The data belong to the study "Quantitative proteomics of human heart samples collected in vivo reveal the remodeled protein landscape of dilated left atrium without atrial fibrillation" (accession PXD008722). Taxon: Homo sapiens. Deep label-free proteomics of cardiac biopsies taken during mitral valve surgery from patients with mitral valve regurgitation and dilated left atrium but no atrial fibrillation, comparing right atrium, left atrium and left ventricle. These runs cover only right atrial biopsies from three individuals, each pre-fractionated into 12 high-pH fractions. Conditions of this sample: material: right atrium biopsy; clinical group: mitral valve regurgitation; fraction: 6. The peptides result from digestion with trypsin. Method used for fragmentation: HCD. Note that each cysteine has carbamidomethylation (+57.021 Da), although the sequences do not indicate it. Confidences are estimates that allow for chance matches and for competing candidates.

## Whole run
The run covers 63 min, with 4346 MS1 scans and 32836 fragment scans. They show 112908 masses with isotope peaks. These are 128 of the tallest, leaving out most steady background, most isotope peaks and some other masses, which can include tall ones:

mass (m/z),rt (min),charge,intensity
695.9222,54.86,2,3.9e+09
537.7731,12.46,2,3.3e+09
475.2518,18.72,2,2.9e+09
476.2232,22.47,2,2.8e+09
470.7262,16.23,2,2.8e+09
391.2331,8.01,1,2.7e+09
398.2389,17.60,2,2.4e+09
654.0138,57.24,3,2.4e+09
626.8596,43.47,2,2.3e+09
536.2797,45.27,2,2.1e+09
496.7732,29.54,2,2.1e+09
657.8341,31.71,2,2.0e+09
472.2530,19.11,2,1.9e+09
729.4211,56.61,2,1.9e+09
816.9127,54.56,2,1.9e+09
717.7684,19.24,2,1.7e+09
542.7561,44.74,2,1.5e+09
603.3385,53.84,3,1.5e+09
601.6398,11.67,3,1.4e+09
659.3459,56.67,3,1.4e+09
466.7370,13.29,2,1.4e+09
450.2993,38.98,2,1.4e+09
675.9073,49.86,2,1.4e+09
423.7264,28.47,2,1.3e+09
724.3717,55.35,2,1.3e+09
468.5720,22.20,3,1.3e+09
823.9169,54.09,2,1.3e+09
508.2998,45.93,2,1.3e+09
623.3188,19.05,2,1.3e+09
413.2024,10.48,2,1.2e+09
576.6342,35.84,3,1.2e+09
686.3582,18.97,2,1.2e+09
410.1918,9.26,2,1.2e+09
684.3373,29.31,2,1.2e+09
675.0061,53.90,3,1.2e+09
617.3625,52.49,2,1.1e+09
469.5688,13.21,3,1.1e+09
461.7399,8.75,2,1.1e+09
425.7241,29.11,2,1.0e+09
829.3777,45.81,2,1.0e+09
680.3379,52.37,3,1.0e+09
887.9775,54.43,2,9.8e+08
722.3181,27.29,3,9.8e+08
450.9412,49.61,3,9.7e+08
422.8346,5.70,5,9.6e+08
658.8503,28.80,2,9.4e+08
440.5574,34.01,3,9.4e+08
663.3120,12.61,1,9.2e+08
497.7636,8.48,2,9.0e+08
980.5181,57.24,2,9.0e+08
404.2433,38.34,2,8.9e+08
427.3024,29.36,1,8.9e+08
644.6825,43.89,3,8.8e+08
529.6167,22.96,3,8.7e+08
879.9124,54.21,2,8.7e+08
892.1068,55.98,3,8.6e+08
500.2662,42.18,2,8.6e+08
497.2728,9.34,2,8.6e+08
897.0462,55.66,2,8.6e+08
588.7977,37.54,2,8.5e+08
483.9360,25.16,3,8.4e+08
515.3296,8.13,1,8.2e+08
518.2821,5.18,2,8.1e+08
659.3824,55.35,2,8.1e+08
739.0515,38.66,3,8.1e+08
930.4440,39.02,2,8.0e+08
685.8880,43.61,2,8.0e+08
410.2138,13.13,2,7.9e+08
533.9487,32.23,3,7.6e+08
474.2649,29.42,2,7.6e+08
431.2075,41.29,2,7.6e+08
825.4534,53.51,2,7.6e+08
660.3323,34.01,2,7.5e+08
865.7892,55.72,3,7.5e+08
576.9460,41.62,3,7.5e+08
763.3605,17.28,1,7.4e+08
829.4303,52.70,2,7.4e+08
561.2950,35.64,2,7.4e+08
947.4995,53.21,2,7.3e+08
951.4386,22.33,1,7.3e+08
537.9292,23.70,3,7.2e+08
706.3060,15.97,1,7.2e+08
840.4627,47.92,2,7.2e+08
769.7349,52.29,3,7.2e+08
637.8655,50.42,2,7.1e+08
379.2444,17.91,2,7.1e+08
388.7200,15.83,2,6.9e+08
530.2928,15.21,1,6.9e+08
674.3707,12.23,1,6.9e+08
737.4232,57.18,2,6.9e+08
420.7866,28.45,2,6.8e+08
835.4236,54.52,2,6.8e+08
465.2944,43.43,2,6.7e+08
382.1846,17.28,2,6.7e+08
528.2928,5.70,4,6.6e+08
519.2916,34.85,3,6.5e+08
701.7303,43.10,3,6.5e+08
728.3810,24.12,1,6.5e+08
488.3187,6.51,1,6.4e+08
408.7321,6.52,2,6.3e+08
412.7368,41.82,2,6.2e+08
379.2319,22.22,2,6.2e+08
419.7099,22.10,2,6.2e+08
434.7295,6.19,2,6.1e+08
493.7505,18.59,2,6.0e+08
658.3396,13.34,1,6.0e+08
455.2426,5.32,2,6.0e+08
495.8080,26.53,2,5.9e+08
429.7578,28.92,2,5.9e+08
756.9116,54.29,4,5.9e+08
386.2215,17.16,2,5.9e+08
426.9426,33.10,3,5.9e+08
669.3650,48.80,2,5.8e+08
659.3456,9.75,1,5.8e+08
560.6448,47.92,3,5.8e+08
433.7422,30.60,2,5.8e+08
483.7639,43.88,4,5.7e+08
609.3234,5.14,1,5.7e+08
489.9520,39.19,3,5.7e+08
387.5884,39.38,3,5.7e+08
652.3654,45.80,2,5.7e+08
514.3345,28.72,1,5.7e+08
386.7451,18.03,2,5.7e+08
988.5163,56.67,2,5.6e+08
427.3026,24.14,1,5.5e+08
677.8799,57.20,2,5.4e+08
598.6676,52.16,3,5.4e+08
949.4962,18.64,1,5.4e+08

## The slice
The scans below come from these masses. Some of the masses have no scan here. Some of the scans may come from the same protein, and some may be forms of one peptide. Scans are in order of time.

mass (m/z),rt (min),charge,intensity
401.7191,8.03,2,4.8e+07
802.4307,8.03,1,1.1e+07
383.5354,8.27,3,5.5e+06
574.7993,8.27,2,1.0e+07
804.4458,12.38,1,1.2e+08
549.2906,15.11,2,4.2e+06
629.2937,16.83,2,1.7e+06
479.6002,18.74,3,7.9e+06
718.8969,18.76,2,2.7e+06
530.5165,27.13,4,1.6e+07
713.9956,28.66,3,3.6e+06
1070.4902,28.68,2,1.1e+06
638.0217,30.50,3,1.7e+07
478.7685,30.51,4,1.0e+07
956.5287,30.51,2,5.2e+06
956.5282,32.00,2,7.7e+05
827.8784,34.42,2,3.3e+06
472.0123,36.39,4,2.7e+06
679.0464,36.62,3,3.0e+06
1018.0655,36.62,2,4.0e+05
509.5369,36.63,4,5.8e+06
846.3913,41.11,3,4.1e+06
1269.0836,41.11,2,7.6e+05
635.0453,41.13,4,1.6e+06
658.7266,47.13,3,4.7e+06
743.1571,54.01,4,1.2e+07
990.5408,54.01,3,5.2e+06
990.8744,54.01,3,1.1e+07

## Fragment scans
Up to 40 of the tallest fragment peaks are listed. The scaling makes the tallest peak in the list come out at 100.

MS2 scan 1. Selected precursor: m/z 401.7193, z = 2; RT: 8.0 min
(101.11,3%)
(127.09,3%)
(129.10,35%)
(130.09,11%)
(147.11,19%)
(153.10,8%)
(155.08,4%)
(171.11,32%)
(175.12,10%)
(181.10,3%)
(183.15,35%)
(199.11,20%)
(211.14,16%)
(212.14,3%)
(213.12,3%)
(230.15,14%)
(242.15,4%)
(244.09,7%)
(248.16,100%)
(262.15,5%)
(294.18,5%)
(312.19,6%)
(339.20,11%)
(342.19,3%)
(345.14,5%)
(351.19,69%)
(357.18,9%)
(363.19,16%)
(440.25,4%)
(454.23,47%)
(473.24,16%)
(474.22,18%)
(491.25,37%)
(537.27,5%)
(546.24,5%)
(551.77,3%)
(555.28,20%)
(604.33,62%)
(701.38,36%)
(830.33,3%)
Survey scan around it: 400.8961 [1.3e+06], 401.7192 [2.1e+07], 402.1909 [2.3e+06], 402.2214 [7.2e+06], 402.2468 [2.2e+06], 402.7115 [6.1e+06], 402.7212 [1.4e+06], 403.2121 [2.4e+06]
Fragment ions: {"248.16": "y2", "351.19": "y6 2+", "604.33": "y5", "454.23": "int PIQD", "491.25": "y4", "701.38": "y6", "129.10": "y1-H2O", "183.15": "int PI-CO", "171.11": "a2", "555.28": "b5", "199.11": "b2", "147.11": "y1", "474.22": "y4-NH3", "211.14": "int PI", "473.24": "y4-H2O", "363.19": "y3", "230.15": "y2-H2O", "130.09": "y1-NH3", "339.20": "int PIQ", "357.18": "int IQD", "244.09": "int QD", "312.19": "b3", "294.18": "b3-H2O", "345.14": "int QDT", "537.27": "b5-H2O", "242.15": "int IQ", "440.25": "b4", "101.11": "immonium K", "342.19": "y6-H2O 2+", "181.10": "b2-H2O"}
Interpretation: TPIQDTK
Estimated confidence: 99%
Could also be: -

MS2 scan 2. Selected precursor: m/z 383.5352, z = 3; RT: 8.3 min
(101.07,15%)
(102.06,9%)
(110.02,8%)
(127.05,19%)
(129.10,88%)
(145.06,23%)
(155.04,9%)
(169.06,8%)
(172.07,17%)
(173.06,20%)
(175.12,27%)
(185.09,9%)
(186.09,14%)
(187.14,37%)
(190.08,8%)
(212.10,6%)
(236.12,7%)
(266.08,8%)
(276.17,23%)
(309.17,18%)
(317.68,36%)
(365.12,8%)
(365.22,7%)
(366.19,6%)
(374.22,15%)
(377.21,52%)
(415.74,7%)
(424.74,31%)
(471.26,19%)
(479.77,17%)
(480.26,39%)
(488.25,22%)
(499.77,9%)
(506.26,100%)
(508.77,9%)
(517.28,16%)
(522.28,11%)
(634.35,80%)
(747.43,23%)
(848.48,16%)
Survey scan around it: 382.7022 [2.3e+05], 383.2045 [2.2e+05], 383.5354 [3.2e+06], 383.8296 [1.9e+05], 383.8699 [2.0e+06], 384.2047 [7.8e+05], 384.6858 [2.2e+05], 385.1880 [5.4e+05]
Fragment ions: {"506.26": "y4", "634.35": "y5", "377.21": "y3", "480.26": "y8-NH3 2+", "317.68": "y5 2+", "424.74": "y7 2+", "175.12": "y1", "145.06": "a2", "276.17": "y2", "747.43": "y6", "488.25": "y4-H2O", "173.06": "b2", "309.17": "y5-NH3 2+", "479.77": "y8-H2O 2+", "517.28": "y9 2+", "848.48": "y7", "374.22": "y6 2+", "101.07": "immonium Q", "186.09": "int GQ", "102.06": "immonium E", "155.04": "b2-H2O", "508.77": "y9-NH3 2+", "365.22": "y6-H2O 2+", "415.74": "y7-H2O 2+"}
Interpretation: DGQTLKETTR
Estimated confidence: 99%
Could also be: -

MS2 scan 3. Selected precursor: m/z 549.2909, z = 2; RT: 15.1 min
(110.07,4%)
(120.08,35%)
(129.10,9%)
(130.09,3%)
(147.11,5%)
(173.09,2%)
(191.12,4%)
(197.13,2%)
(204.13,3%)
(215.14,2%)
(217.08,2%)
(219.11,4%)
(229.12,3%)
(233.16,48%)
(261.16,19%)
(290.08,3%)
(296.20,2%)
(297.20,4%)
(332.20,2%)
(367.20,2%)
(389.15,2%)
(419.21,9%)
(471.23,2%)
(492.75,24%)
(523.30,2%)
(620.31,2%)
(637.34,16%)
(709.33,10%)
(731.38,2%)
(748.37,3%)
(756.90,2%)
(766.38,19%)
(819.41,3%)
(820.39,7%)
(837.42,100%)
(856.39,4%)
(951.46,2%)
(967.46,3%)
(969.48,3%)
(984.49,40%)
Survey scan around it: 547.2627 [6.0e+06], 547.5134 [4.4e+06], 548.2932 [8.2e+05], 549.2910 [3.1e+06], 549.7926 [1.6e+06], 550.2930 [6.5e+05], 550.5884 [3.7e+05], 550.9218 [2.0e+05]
Fragment ions: {"837.42": "y7", "233.16": "a2", "984.49": "y8", "120.08": "immonium F", "492.75": "y8 2+", "766.38": "y6", "261.16": "b2", "637.34": "y5", "419.21": "y7 2+", "129.10": "y1-H2O", "820.39": "y7-NH3", "147.11": "y1", "191.12": "int FA-CO", "219.11": "int FA", "967.46": "y8-NH3", "819.41": "y7-H2O", "130.09": "y1-NH3", "204.13": "y2", "748.37": "y6-H2O", "951.46": "b8", "332.20": "b3", "471.23": "int AENR", "523.30": "y4", "367.20": "y3", "731.38": "b6", "620.31": "y5-NH3"}
Interpretation: IFAENRYGK
Estimated confidence: 99%
Could also be: -

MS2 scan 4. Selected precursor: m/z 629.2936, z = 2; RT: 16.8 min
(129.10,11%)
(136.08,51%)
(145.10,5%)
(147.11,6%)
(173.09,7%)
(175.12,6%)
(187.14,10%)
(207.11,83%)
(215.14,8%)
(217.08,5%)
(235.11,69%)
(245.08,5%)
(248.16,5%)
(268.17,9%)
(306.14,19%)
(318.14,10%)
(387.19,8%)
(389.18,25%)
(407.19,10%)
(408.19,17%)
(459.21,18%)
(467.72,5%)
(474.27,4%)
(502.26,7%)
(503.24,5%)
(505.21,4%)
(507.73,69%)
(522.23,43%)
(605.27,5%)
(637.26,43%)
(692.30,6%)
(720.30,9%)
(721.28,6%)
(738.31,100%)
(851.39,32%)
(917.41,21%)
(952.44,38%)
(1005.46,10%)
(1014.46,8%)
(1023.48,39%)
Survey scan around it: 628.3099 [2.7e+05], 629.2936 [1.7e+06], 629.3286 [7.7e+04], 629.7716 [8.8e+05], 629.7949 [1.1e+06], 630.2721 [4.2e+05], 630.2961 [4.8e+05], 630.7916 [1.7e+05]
Fragment ions: {"738.31": "y6", "207.11": "a2", "235.11": "b2", "136.08": "immonium Y", "522.23": "y4", "637.26": "y5", "1023.48": "y9", "952.44": "y8", "851.39": "y7", "389.18": "b4-H2O", "306.14": "b3", "408.19": "y3", "129.10": "y1-H2O", "187.14": "int TI-CO", "1005.46": "y9-H2O", "407.19": "b4", "720.30": "y6-H2O", "215.14": "int TI", "173.09": "int AT", "502.26": "b5-H2O", "721.28": "y6-NH3", "147.11": "y1", "248.16": "y2", "503.24": "y9-H2O 2+", "467.72": "y8-H2O 2+", "217.08": "int TN[+0.9840]", "145.10": "int AT-CO", "505.21": "y4-NH3"}
Interpretation: AYATITN[+0.9840]NCTK
Estimated confidence: 95%
Could also be: -

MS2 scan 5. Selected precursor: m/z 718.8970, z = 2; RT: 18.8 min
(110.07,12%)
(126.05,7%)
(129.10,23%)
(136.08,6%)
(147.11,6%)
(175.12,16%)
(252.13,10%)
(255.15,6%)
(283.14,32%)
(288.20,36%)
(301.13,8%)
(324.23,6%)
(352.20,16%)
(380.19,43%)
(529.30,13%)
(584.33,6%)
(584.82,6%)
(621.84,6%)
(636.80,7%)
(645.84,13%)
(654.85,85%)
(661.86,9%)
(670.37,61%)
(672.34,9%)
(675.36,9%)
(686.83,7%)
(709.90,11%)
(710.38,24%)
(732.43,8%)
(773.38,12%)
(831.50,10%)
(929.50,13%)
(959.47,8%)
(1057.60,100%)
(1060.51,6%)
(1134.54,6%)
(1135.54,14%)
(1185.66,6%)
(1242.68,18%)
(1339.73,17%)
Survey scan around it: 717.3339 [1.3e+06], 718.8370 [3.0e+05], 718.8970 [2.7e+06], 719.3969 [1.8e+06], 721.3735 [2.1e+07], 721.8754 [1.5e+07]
Fragment ions: {"1057.60": "y9", "670.37": "y12 2+", "380.19": "b4", "283.14": "int PGQ", "710.38": "precursor-NH3 2+", "129.10": "y1-H2O", "1242.68": "y11", "1339.73": "y12", "352.20": "a4", "529.30": "y9 2+", "645.84": "b12 2+", "252.13": "b3", "831.50": "y7", "661.86": "y12-NH3 2+", "732.43": "y6", "147.11": "y1", "584.82": "y10-NH3 2+", "584.33": "y10-H2O 2+", "621.84": "y11 2+", "1185.66": "y10"}
Interpretation: PPGQPEVTNITRK
Estimated confidence: 99%
Could also be: -

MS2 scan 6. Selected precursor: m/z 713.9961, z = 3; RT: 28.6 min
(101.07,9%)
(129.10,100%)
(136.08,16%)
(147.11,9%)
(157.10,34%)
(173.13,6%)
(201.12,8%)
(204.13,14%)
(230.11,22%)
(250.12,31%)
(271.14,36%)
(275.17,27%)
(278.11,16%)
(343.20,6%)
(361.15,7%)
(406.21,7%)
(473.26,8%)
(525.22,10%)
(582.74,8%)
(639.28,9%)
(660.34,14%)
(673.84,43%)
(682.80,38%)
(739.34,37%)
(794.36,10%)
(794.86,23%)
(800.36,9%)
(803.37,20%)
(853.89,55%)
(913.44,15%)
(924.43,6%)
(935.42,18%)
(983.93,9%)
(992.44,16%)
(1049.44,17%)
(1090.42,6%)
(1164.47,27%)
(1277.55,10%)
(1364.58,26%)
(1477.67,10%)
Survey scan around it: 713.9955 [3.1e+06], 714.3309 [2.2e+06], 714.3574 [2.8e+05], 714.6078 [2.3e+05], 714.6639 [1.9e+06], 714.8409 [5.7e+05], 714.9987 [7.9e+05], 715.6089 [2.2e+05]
Fragment ions: {"129.10": "a2", "853.89": "y15 2+", "682.80": "y12 2+", "739.34": "y13 2+", "271.14": "b3", "157.10": "b2", "250.12": "int NY-CO", "275.17": "y3", "1164.47": "y10", "1364.58": "y12", "794.86": "y14-NH3 2+", "230.11": "int TQ", "803.37": "y14 2+", "1049.44": "y9", "136.08": "immonium Y", "278.11": "int NY", "992.44": "y17 2+", "204.13": "y2", "660.34": "y6", "1277.55": "y11", "794.36": "y14-H2O 2+", "525.22": "y9 2+", "1477.67": "y13", "639.28": "y11 2+", "147.11": "y1", "983.93": "y17-NH3 2+", "101.07": "immonium Q", "201.12": "int LS", "582.74": "y10 2+", "173.13": "int LS-CO", "343.20": "int TQL"}
Interpretation: GVNYTQLSIDNCDRNDAGK
Estimated confidence: 99%
Could also be: -

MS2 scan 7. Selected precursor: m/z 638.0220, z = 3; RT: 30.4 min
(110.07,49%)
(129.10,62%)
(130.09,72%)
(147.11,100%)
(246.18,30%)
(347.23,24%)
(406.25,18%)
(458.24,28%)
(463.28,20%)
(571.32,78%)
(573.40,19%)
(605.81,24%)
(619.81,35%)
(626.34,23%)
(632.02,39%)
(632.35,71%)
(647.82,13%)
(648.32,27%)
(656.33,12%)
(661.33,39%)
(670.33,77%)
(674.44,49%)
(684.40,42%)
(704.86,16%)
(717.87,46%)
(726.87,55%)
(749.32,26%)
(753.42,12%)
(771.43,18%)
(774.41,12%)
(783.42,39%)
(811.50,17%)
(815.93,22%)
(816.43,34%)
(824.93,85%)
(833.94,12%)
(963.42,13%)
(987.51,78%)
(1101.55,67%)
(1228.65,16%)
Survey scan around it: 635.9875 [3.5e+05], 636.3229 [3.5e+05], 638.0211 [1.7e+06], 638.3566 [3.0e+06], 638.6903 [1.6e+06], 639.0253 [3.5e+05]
Fragment ions: {"147.11": "y1", "824.93": "b15-H2O 2+", "571.32": "b5", "987.51": "b9", "670.33": "b12 2+", "130.09": "y1-NH3", "632.35": "precursor-NH3 3+", "1101.55": "b10", "129.10": "y1-H2O", "726.87": "b13 2+", "110.07": "immonium H", "674.44": "y6", "717.87": "b13-H2O 2+", "684.40": "b6", "661.33": "b12-H2O 2+", "783.42": "b14 2+", "632.02": "precursor-H2O 3+", "619.81": "b11 2+", "246.18": "y2", "458.24": "b4", "347.23": "y3", "463.28": "y8 2+", "573.40": "y5", "771.43": "b7", "406.25": "y7 2+", "811.50": "y7", "1228.65": "y11", "753.42": "b7-H2O", "833.94": "b15 2+", "774.41": "b14-H2O 2+"}
Interpretation: ARTEIISTDNHTLLTVK
Estimated confidence: 99%
Could also be: -

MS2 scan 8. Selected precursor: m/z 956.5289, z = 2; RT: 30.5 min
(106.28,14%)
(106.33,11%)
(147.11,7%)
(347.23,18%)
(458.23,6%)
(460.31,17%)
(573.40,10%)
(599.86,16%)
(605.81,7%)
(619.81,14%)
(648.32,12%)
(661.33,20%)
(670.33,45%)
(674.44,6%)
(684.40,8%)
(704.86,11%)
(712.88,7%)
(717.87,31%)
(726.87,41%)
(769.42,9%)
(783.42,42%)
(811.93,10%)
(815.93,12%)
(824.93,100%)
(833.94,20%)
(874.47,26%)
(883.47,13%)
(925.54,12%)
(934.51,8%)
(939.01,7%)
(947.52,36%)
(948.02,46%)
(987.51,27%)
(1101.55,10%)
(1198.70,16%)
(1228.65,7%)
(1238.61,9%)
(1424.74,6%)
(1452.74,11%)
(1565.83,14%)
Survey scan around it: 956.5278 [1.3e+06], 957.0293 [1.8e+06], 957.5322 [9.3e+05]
The same neutral mass as scan 7, in a different charge state and at about the same time. Recurring here: scan 7's b13 2+, b14 2+, b15 2+, y1, y3, y5, y6 and y11.
Fragment ions: {"824.93": "b15-H2O 2+", "948.02": "precursor-NH3 2+", "670.33": "b12 2+", "783.42": "b14 2+", "726.87": "b13 2+", "947.52": "precursor-H2O 2+", "717.87": "b13-H2O 2+", "987.51": "b9", "874.47": "b16-H2O 2+", "833.94": "b15 2+", "661.33": "b12-H2O 2+", "347.23": "y3", "460.31": "y4", "1565.83": "b14", "619.81": "b11 2+", "883.47": "b16 2+", "925.54": "y8", "1452.74": "b13", "1101.55": "b10", "573.40": "y5", "1238.61": "b11", "684.40": "b6", "147.11": "y1", "1228.65": "y11", "674.44": "y6", "1424.74": "a13", "458.23": "b4"}
Interpretation: ARTEIISTDNHTLLTVK
Estimated confidence: 99%
Could also be: -

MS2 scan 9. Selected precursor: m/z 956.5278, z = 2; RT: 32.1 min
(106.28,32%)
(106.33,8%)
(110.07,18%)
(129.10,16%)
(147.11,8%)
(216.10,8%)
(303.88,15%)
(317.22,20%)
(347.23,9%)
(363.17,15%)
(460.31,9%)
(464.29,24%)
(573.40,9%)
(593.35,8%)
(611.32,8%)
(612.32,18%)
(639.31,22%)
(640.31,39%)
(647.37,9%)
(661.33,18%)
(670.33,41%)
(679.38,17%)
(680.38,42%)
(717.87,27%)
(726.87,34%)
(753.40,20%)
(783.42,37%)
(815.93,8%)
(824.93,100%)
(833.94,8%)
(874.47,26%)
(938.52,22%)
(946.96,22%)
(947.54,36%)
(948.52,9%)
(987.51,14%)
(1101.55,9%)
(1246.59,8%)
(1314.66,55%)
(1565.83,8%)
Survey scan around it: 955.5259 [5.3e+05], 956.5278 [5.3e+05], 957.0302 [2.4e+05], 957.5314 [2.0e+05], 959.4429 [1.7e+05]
Same precursor as scan 8, but 2 min later. Recurring here: that scan's b13 2+, b14, b14 2+, b15 2+, y1, y3, y4 and y5.
Fragment ions: {"824.93": "b15-H2O 2+", "670.33": "b12 2+", "783.42": "b14 2+", "726.87": "b13 2+", "717.87": "b13-H2O 2+", "874.47": "b16-H2O 2+", "661.33": "b12-H2O 2+", "110.07": "immonium H", "129.10": "y1-H2O", "987.51": "b9", "347.23": "y3", "573.40": "y5", "1101.55": "b10", "460.31": "y4", "1565.83": "b14", "147.11": "y1", "833.94": "b15 2+"}
Interpretation: ARTEIISTDNHTLLTVK
Estimated confidence: 90%
Could also be: -

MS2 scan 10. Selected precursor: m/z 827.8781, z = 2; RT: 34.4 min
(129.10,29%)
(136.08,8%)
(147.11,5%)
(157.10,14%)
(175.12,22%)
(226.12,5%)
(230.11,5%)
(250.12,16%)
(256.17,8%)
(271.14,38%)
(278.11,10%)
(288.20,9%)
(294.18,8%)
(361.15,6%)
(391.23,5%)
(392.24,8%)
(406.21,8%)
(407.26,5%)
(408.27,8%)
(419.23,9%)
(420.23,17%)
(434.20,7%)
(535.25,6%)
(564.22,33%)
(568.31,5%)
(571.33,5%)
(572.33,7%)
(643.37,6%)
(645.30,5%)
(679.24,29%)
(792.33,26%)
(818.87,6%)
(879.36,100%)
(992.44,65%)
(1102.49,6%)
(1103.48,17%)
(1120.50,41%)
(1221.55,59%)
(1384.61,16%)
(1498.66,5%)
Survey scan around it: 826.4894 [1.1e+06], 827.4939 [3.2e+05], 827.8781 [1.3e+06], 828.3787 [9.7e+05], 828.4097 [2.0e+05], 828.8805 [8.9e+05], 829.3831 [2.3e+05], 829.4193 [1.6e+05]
Relative to scan 6, this peptide measures about 485.22 Da lighter. Shared peaks include that scan's b2 and b3. Shifted by that mass: that scan's y6 to 175.12 (y1 here), y9 to 564.22 (y4 here), y10 to 679.24 (y5 here), y11 to 792.33 (y6 here), y12 to 879.36 (y7 here).
Fragment ions: {"879.36": "y7", "992.44": "y8", "1221.55": "y10", "1120.50": "y9", "271.14": "b3", "564.22": "y4", "129.10": "a2", "679.24": "y5", "792.33": "y6", "175.12": "y1", "1103.48": "y9-NH3", "250.12": "int NY-CO", "1384.61": "y11", "157.10": "b2", "278.11": "int NY", "406.21": "a4", "136.08": "immonium Y", "434.20": "b4", "535.25": "b5", "1102.49": "y9-H2O", "818.87": "precursor-H2O 2+", "230.11": "int TQ", "1498.66": "y12", "645.30": "b6-H2O"}
Interpretation: GVNYTQLSIDNCDR
Estimated confidence: 99%
Could also be: -

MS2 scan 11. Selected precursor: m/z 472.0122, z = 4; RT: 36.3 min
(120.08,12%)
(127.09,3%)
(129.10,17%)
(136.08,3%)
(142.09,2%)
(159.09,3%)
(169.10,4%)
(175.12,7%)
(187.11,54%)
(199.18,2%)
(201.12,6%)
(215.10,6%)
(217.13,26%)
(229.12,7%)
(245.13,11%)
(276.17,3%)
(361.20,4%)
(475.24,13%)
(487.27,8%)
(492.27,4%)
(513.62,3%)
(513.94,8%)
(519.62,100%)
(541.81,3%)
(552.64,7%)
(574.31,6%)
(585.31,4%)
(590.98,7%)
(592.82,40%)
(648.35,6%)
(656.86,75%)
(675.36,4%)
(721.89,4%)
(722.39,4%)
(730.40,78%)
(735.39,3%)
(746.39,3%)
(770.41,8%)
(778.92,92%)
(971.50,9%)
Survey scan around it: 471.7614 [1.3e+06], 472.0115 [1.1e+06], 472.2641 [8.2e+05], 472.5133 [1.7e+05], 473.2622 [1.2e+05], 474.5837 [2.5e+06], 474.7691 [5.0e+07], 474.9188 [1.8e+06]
Fragment ions: {"519.62": "y13 3+", "778.92": "y13 2+", "730.40": "y12 2+", "656.86": "y11 2+", "187.11": "int DV-CO", "592.82": "y10 2+", "217.13": "int PF-CO", "475.24": "y3", "120.08": "immonium F", "245.13": "int PF", "971.50": "y8", "770.41": "y13-NH3 2+", "487.27": "y12 3+", "229.12": "b2", "590.98": "y15 3+", "175.12": "y1", "552.64": "y14 3+", "215.10": "int DV", "574.31": "y4", "201.12": "a2", "648.35": "y11-NH3 2+", "361.20": "y2", "722.39": "y12-NH3 2+ iso1", "721.89": "y12-NH3 2+", "675.36": "y5", "159.09": "immonium W", "276.17": "int FK", "746.39": "y6"}
Interpretation: IDVPFKGRPQATVNWR picked at isotope +1
Estimated confidence: 99%
Could also be: -

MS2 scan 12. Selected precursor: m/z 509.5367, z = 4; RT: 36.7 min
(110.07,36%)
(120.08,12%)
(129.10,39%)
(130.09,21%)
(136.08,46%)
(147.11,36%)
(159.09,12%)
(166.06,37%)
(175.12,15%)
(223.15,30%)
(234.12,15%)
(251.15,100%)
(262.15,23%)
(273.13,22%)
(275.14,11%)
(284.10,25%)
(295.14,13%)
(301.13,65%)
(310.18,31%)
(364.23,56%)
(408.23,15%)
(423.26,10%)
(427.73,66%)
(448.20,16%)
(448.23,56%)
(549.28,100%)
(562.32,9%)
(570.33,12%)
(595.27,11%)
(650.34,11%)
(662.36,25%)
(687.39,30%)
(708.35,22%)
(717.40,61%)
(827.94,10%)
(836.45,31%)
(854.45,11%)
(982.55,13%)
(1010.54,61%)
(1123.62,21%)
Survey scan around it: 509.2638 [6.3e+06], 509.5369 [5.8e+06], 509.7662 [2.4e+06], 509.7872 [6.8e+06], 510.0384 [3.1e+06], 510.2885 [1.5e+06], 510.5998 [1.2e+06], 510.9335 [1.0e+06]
Fragment ions: {"549.28": "y4", "251.15": "b2", "364.23": "b3", "448.23": "y3", "110.07": "immonium H", "836.45": "y14 2+", "687.39": "b12 2+", "223.15": "a2", "662.36": "y5", "262.15": "y2", "175.12": "y1", "120.08": "immonium F", "159.09": "immonium W", "275.14": "y4 2+", "650.34": "y11 2+", "827.94": "y14-NH3 2+"}
Interpretation: IHIPFKGRPTPEITWSR
Estimated confidence: 99%
Could also be: -

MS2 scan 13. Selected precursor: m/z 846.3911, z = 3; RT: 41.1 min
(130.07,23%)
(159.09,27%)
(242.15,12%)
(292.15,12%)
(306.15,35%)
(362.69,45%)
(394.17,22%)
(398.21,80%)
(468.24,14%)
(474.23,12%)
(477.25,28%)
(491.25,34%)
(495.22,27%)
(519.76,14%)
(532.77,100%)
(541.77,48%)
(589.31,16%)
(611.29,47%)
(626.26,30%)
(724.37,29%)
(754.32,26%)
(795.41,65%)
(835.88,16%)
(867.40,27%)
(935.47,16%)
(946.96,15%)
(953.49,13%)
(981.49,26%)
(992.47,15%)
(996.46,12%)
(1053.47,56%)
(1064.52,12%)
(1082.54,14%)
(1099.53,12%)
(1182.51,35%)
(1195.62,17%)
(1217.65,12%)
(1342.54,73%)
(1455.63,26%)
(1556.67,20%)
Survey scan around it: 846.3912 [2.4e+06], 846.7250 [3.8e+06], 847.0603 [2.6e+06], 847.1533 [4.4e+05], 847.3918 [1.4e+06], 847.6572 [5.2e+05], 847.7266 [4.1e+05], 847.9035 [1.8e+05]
Fragment ions: {"532.77": "b9-H2O 2+", "398.21": "b7 2+", "1342.54": "y11", "795.41": "b7", "1053.47": "y9", "541.77": "b9 2+", "611.29": "b5", "362.69": "b6 2+", "306.15": "b5 2+", "1182.51": "y10", "491.25": "b8 2+", "626.26": "y5", "724.37": "b6", "159.09": "immonium W", "495.22": "y4", "867.40": "y7", "1455.63": "y12", "981.49": "b8", "754.32": "y6", "394.17": "y3", "1556.67": "y13", "1195.62": "b10", "589.31": "b10-H2O 2+", "835.88": "b14 2+", "1082.54": "b9", "953.49": "a8", "1064.52": "b9-H2O", "474.23": "b4", "242.15": "int LQ"}
Interpretation: RETSHLAWTICEGELQMTSCK
Estimated confidence: 99%
Could also be: -

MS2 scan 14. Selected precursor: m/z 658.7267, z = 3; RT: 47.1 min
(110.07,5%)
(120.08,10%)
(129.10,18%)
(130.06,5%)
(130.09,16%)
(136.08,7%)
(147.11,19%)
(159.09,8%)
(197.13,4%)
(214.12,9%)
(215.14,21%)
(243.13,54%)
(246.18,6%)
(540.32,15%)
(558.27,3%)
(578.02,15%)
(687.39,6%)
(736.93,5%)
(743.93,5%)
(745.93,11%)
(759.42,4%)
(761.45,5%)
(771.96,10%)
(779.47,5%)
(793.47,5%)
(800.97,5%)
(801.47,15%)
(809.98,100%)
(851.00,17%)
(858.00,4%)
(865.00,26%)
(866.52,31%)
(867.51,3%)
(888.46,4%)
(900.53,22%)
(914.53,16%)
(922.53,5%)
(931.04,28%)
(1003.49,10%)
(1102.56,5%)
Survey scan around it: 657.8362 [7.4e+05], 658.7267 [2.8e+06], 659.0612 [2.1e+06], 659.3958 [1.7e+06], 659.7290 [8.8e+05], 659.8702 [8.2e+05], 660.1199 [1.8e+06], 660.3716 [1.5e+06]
Fragment ions: {"809.98": "y14 2+", "243.13": "b2", "866.52": "y15 2+", "931.04": "y16 2+", "865.00": "b15 2+", "215.14": "a2", "147.11": "y1", "129.10": "y1-H2O", "130.09": "y1-NH3", "914.53": "b16 2+", "578.02": "y15 3+", "540.32": "y14 3+", "801.47": "y14-NH3 2+", "771.96": "b14 2+", "159.09": "immonium W", "246.18": "y2", "800.97": "y14-H2O 2+", "761.45": "y13 2+", "922.53": "y16-NH3 2+", "858.00": "y15-NH3 2+", "197.13": "int PV"}
Interpretation: IEIPVIGRPRPNISWVK
Estimated confidence: 90%
Could also be: -

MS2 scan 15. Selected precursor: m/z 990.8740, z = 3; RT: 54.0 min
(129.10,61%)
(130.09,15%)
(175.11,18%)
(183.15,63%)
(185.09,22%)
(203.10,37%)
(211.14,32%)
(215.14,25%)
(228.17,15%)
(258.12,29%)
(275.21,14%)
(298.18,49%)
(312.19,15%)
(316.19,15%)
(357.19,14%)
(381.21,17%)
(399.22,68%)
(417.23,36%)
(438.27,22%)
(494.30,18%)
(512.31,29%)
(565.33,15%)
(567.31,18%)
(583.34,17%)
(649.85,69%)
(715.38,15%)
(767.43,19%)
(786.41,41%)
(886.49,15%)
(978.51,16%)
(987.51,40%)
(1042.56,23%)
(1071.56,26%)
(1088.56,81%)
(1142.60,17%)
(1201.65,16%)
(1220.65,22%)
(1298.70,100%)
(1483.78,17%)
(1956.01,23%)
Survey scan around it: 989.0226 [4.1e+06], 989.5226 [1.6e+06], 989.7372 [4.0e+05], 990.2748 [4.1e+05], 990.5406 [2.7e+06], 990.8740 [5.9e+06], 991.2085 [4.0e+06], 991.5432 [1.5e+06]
Fragment ions: {"1298.70": "y11", "1088.56": "y9", "649.85": "y11 2+", "399.22": "b4-H2O", "183.15": "int PL-CO", "129.10": "y1-H2O", "298.18": "b3-H2O", "987.51": "y8", "203.10": "b2", "417.23": "b4", "211.14": "int PL", "512.31": "b5-H2O", "258.12": "int AW", "215.14": "int TI", "1956.01": "y18", "1042.56": "y19 2+", "185.09": "b2-H2O", "1220.65": "y22 2+", "438.27": "y3", "767.43": "y6", "567.31": "y4", "175.11": "a2", "583.34": "b6-H2O", "1483.78": "y14", "978.51": "y18 2+", "1201.65": "y10", "130.09": "y1-NH3", "316.19": "b3", "312.19": "int PIT", "228.17": "int VK", "275.21": "y2", "357.19": "int AWV"}
Interpretation: TTITIAWVKPLFDGGAPITGYTVEYKK picked at isotope +1
Estimated confidence: 99%
Could also be: -

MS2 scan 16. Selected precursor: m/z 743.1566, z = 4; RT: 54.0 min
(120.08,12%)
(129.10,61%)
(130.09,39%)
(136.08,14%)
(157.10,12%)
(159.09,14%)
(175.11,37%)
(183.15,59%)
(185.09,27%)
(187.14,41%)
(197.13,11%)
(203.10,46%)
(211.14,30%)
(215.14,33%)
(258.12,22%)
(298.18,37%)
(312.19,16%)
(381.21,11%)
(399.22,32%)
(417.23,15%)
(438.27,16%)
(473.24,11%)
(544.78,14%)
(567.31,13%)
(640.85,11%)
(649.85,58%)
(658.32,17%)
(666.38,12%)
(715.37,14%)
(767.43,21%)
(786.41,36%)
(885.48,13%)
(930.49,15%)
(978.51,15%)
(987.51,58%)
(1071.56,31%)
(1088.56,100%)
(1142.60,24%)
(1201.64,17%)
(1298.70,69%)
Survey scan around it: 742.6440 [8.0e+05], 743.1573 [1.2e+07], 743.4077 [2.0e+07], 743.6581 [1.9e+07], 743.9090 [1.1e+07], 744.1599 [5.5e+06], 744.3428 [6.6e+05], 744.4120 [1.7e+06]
Fragment ions: {"1088.56": "y9", "1298.70": "y11", "129.10": "y1-H2O", "183.15": "int PL-CO", "649.85": "y11 2+", "987.51": "y8", "203.10": "b2", "187.14": "int TI-CO", "130.09": "y1-NH3", "298.18": "b3-H2O", "175.11": "a2", "215.14": "int TI", "399.22": "b4-H2O", "211.14": "int PL", "185.09": "b2-H2O", "258.12": "int AW", "767.43": "y6", "1201.64": "y10", "438.27": "y3", "312.19": "int PIT", "417.23": "b4", "930.49": "y7", "978.51": "y18 2+", "136.08": "immonium Y", "159.09": "immonium W", "544.78": "y9 2+", "885.48": "y24 3+", "567.31": "y4", "120.08": "immonium F", "666.38": "y5", "197.13": "int TI-H2O", "640.85": "y11-H2O 2+", "473.24": "int PLFD"}
Interpretation: TTITIAWVKPLFDGGAPITGYTVEYKK
Estimated confidence: 99%
Could also be: -

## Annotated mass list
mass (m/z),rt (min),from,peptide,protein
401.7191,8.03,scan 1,TPIQDTK,TTN
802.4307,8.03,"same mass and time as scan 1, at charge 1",TPIQDTK,TTN
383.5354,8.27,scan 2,DGQTLKETTR,TTN
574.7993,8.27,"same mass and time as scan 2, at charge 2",DGQTLKETTR,TTN
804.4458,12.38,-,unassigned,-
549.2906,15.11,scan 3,IFAENRYGK,TTN
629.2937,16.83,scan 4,AYATITN[+0.9840]NCTK,TTN
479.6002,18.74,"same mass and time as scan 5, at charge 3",PPGQPEVTNITRK,TTN
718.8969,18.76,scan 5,PPGQPEVTNITRK,TTN
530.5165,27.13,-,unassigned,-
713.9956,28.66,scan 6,GVNYTQLSIDNCDRNDAGK,TTN
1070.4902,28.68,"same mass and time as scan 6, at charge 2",GVNYTQLSIDNCDRNDAGK,TTN
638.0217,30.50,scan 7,ARTEIISTDNHTLLTVK,TTN
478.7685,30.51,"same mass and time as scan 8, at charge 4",ARTEIISTDNHTLLTVK,TTN
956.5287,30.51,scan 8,ARTEIISTDNHTLLTVK,TTN
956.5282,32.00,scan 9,ARTEIISTDNHTLLTVK,TTN
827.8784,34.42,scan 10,GVNYTQLSIDNCDR,TTN
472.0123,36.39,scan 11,IDVPFKGRPQATVNWR picked at isotope +1,TTN
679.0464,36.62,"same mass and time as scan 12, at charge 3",IHIPFKGRPTPEITWSR,TTN
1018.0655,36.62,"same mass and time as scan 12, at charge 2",IHIPFKGRPTPEITWSR,TTN
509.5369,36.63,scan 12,IHIPFKGRPTPEITWSR,TTN
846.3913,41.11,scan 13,RETSHLAWTICEGELQMTSCK,TTN
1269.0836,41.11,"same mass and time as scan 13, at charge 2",RETSHLAWTICEGELQMTSCK,TTN
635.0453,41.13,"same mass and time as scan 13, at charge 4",RETSHLAWTICEGELQMTSCK,TTN
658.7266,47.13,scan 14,IEIPVIGRPRPNISWVK,TTN
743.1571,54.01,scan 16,TTITIAWVKPLFDGGAPITGYTVEYKK,TTN
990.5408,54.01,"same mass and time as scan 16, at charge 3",TTITIAWVKPLFDGGAPITGYTVEYKK,TTN
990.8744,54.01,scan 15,TTITIAWVKPLFDGGAPITGYTVEYKK picked at isotope +1,TTN

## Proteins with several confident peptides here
- Scans 1, 2, 3, 4, 5, 6, 7, 8, 9, 10, 11, 12, 13, 14, 15 and 16: 13 peptides of Titin (TTN, Q8WZ42). These scans cover residues 24971-24987, 25001-25019, 25258-25274, 25406-25414, 25484-25490, 26171-26181, 26341-26356, 26358-26367, 26614-26626, 26761-26777, 26850-26870 and 27025-27051 of its 34350 residues.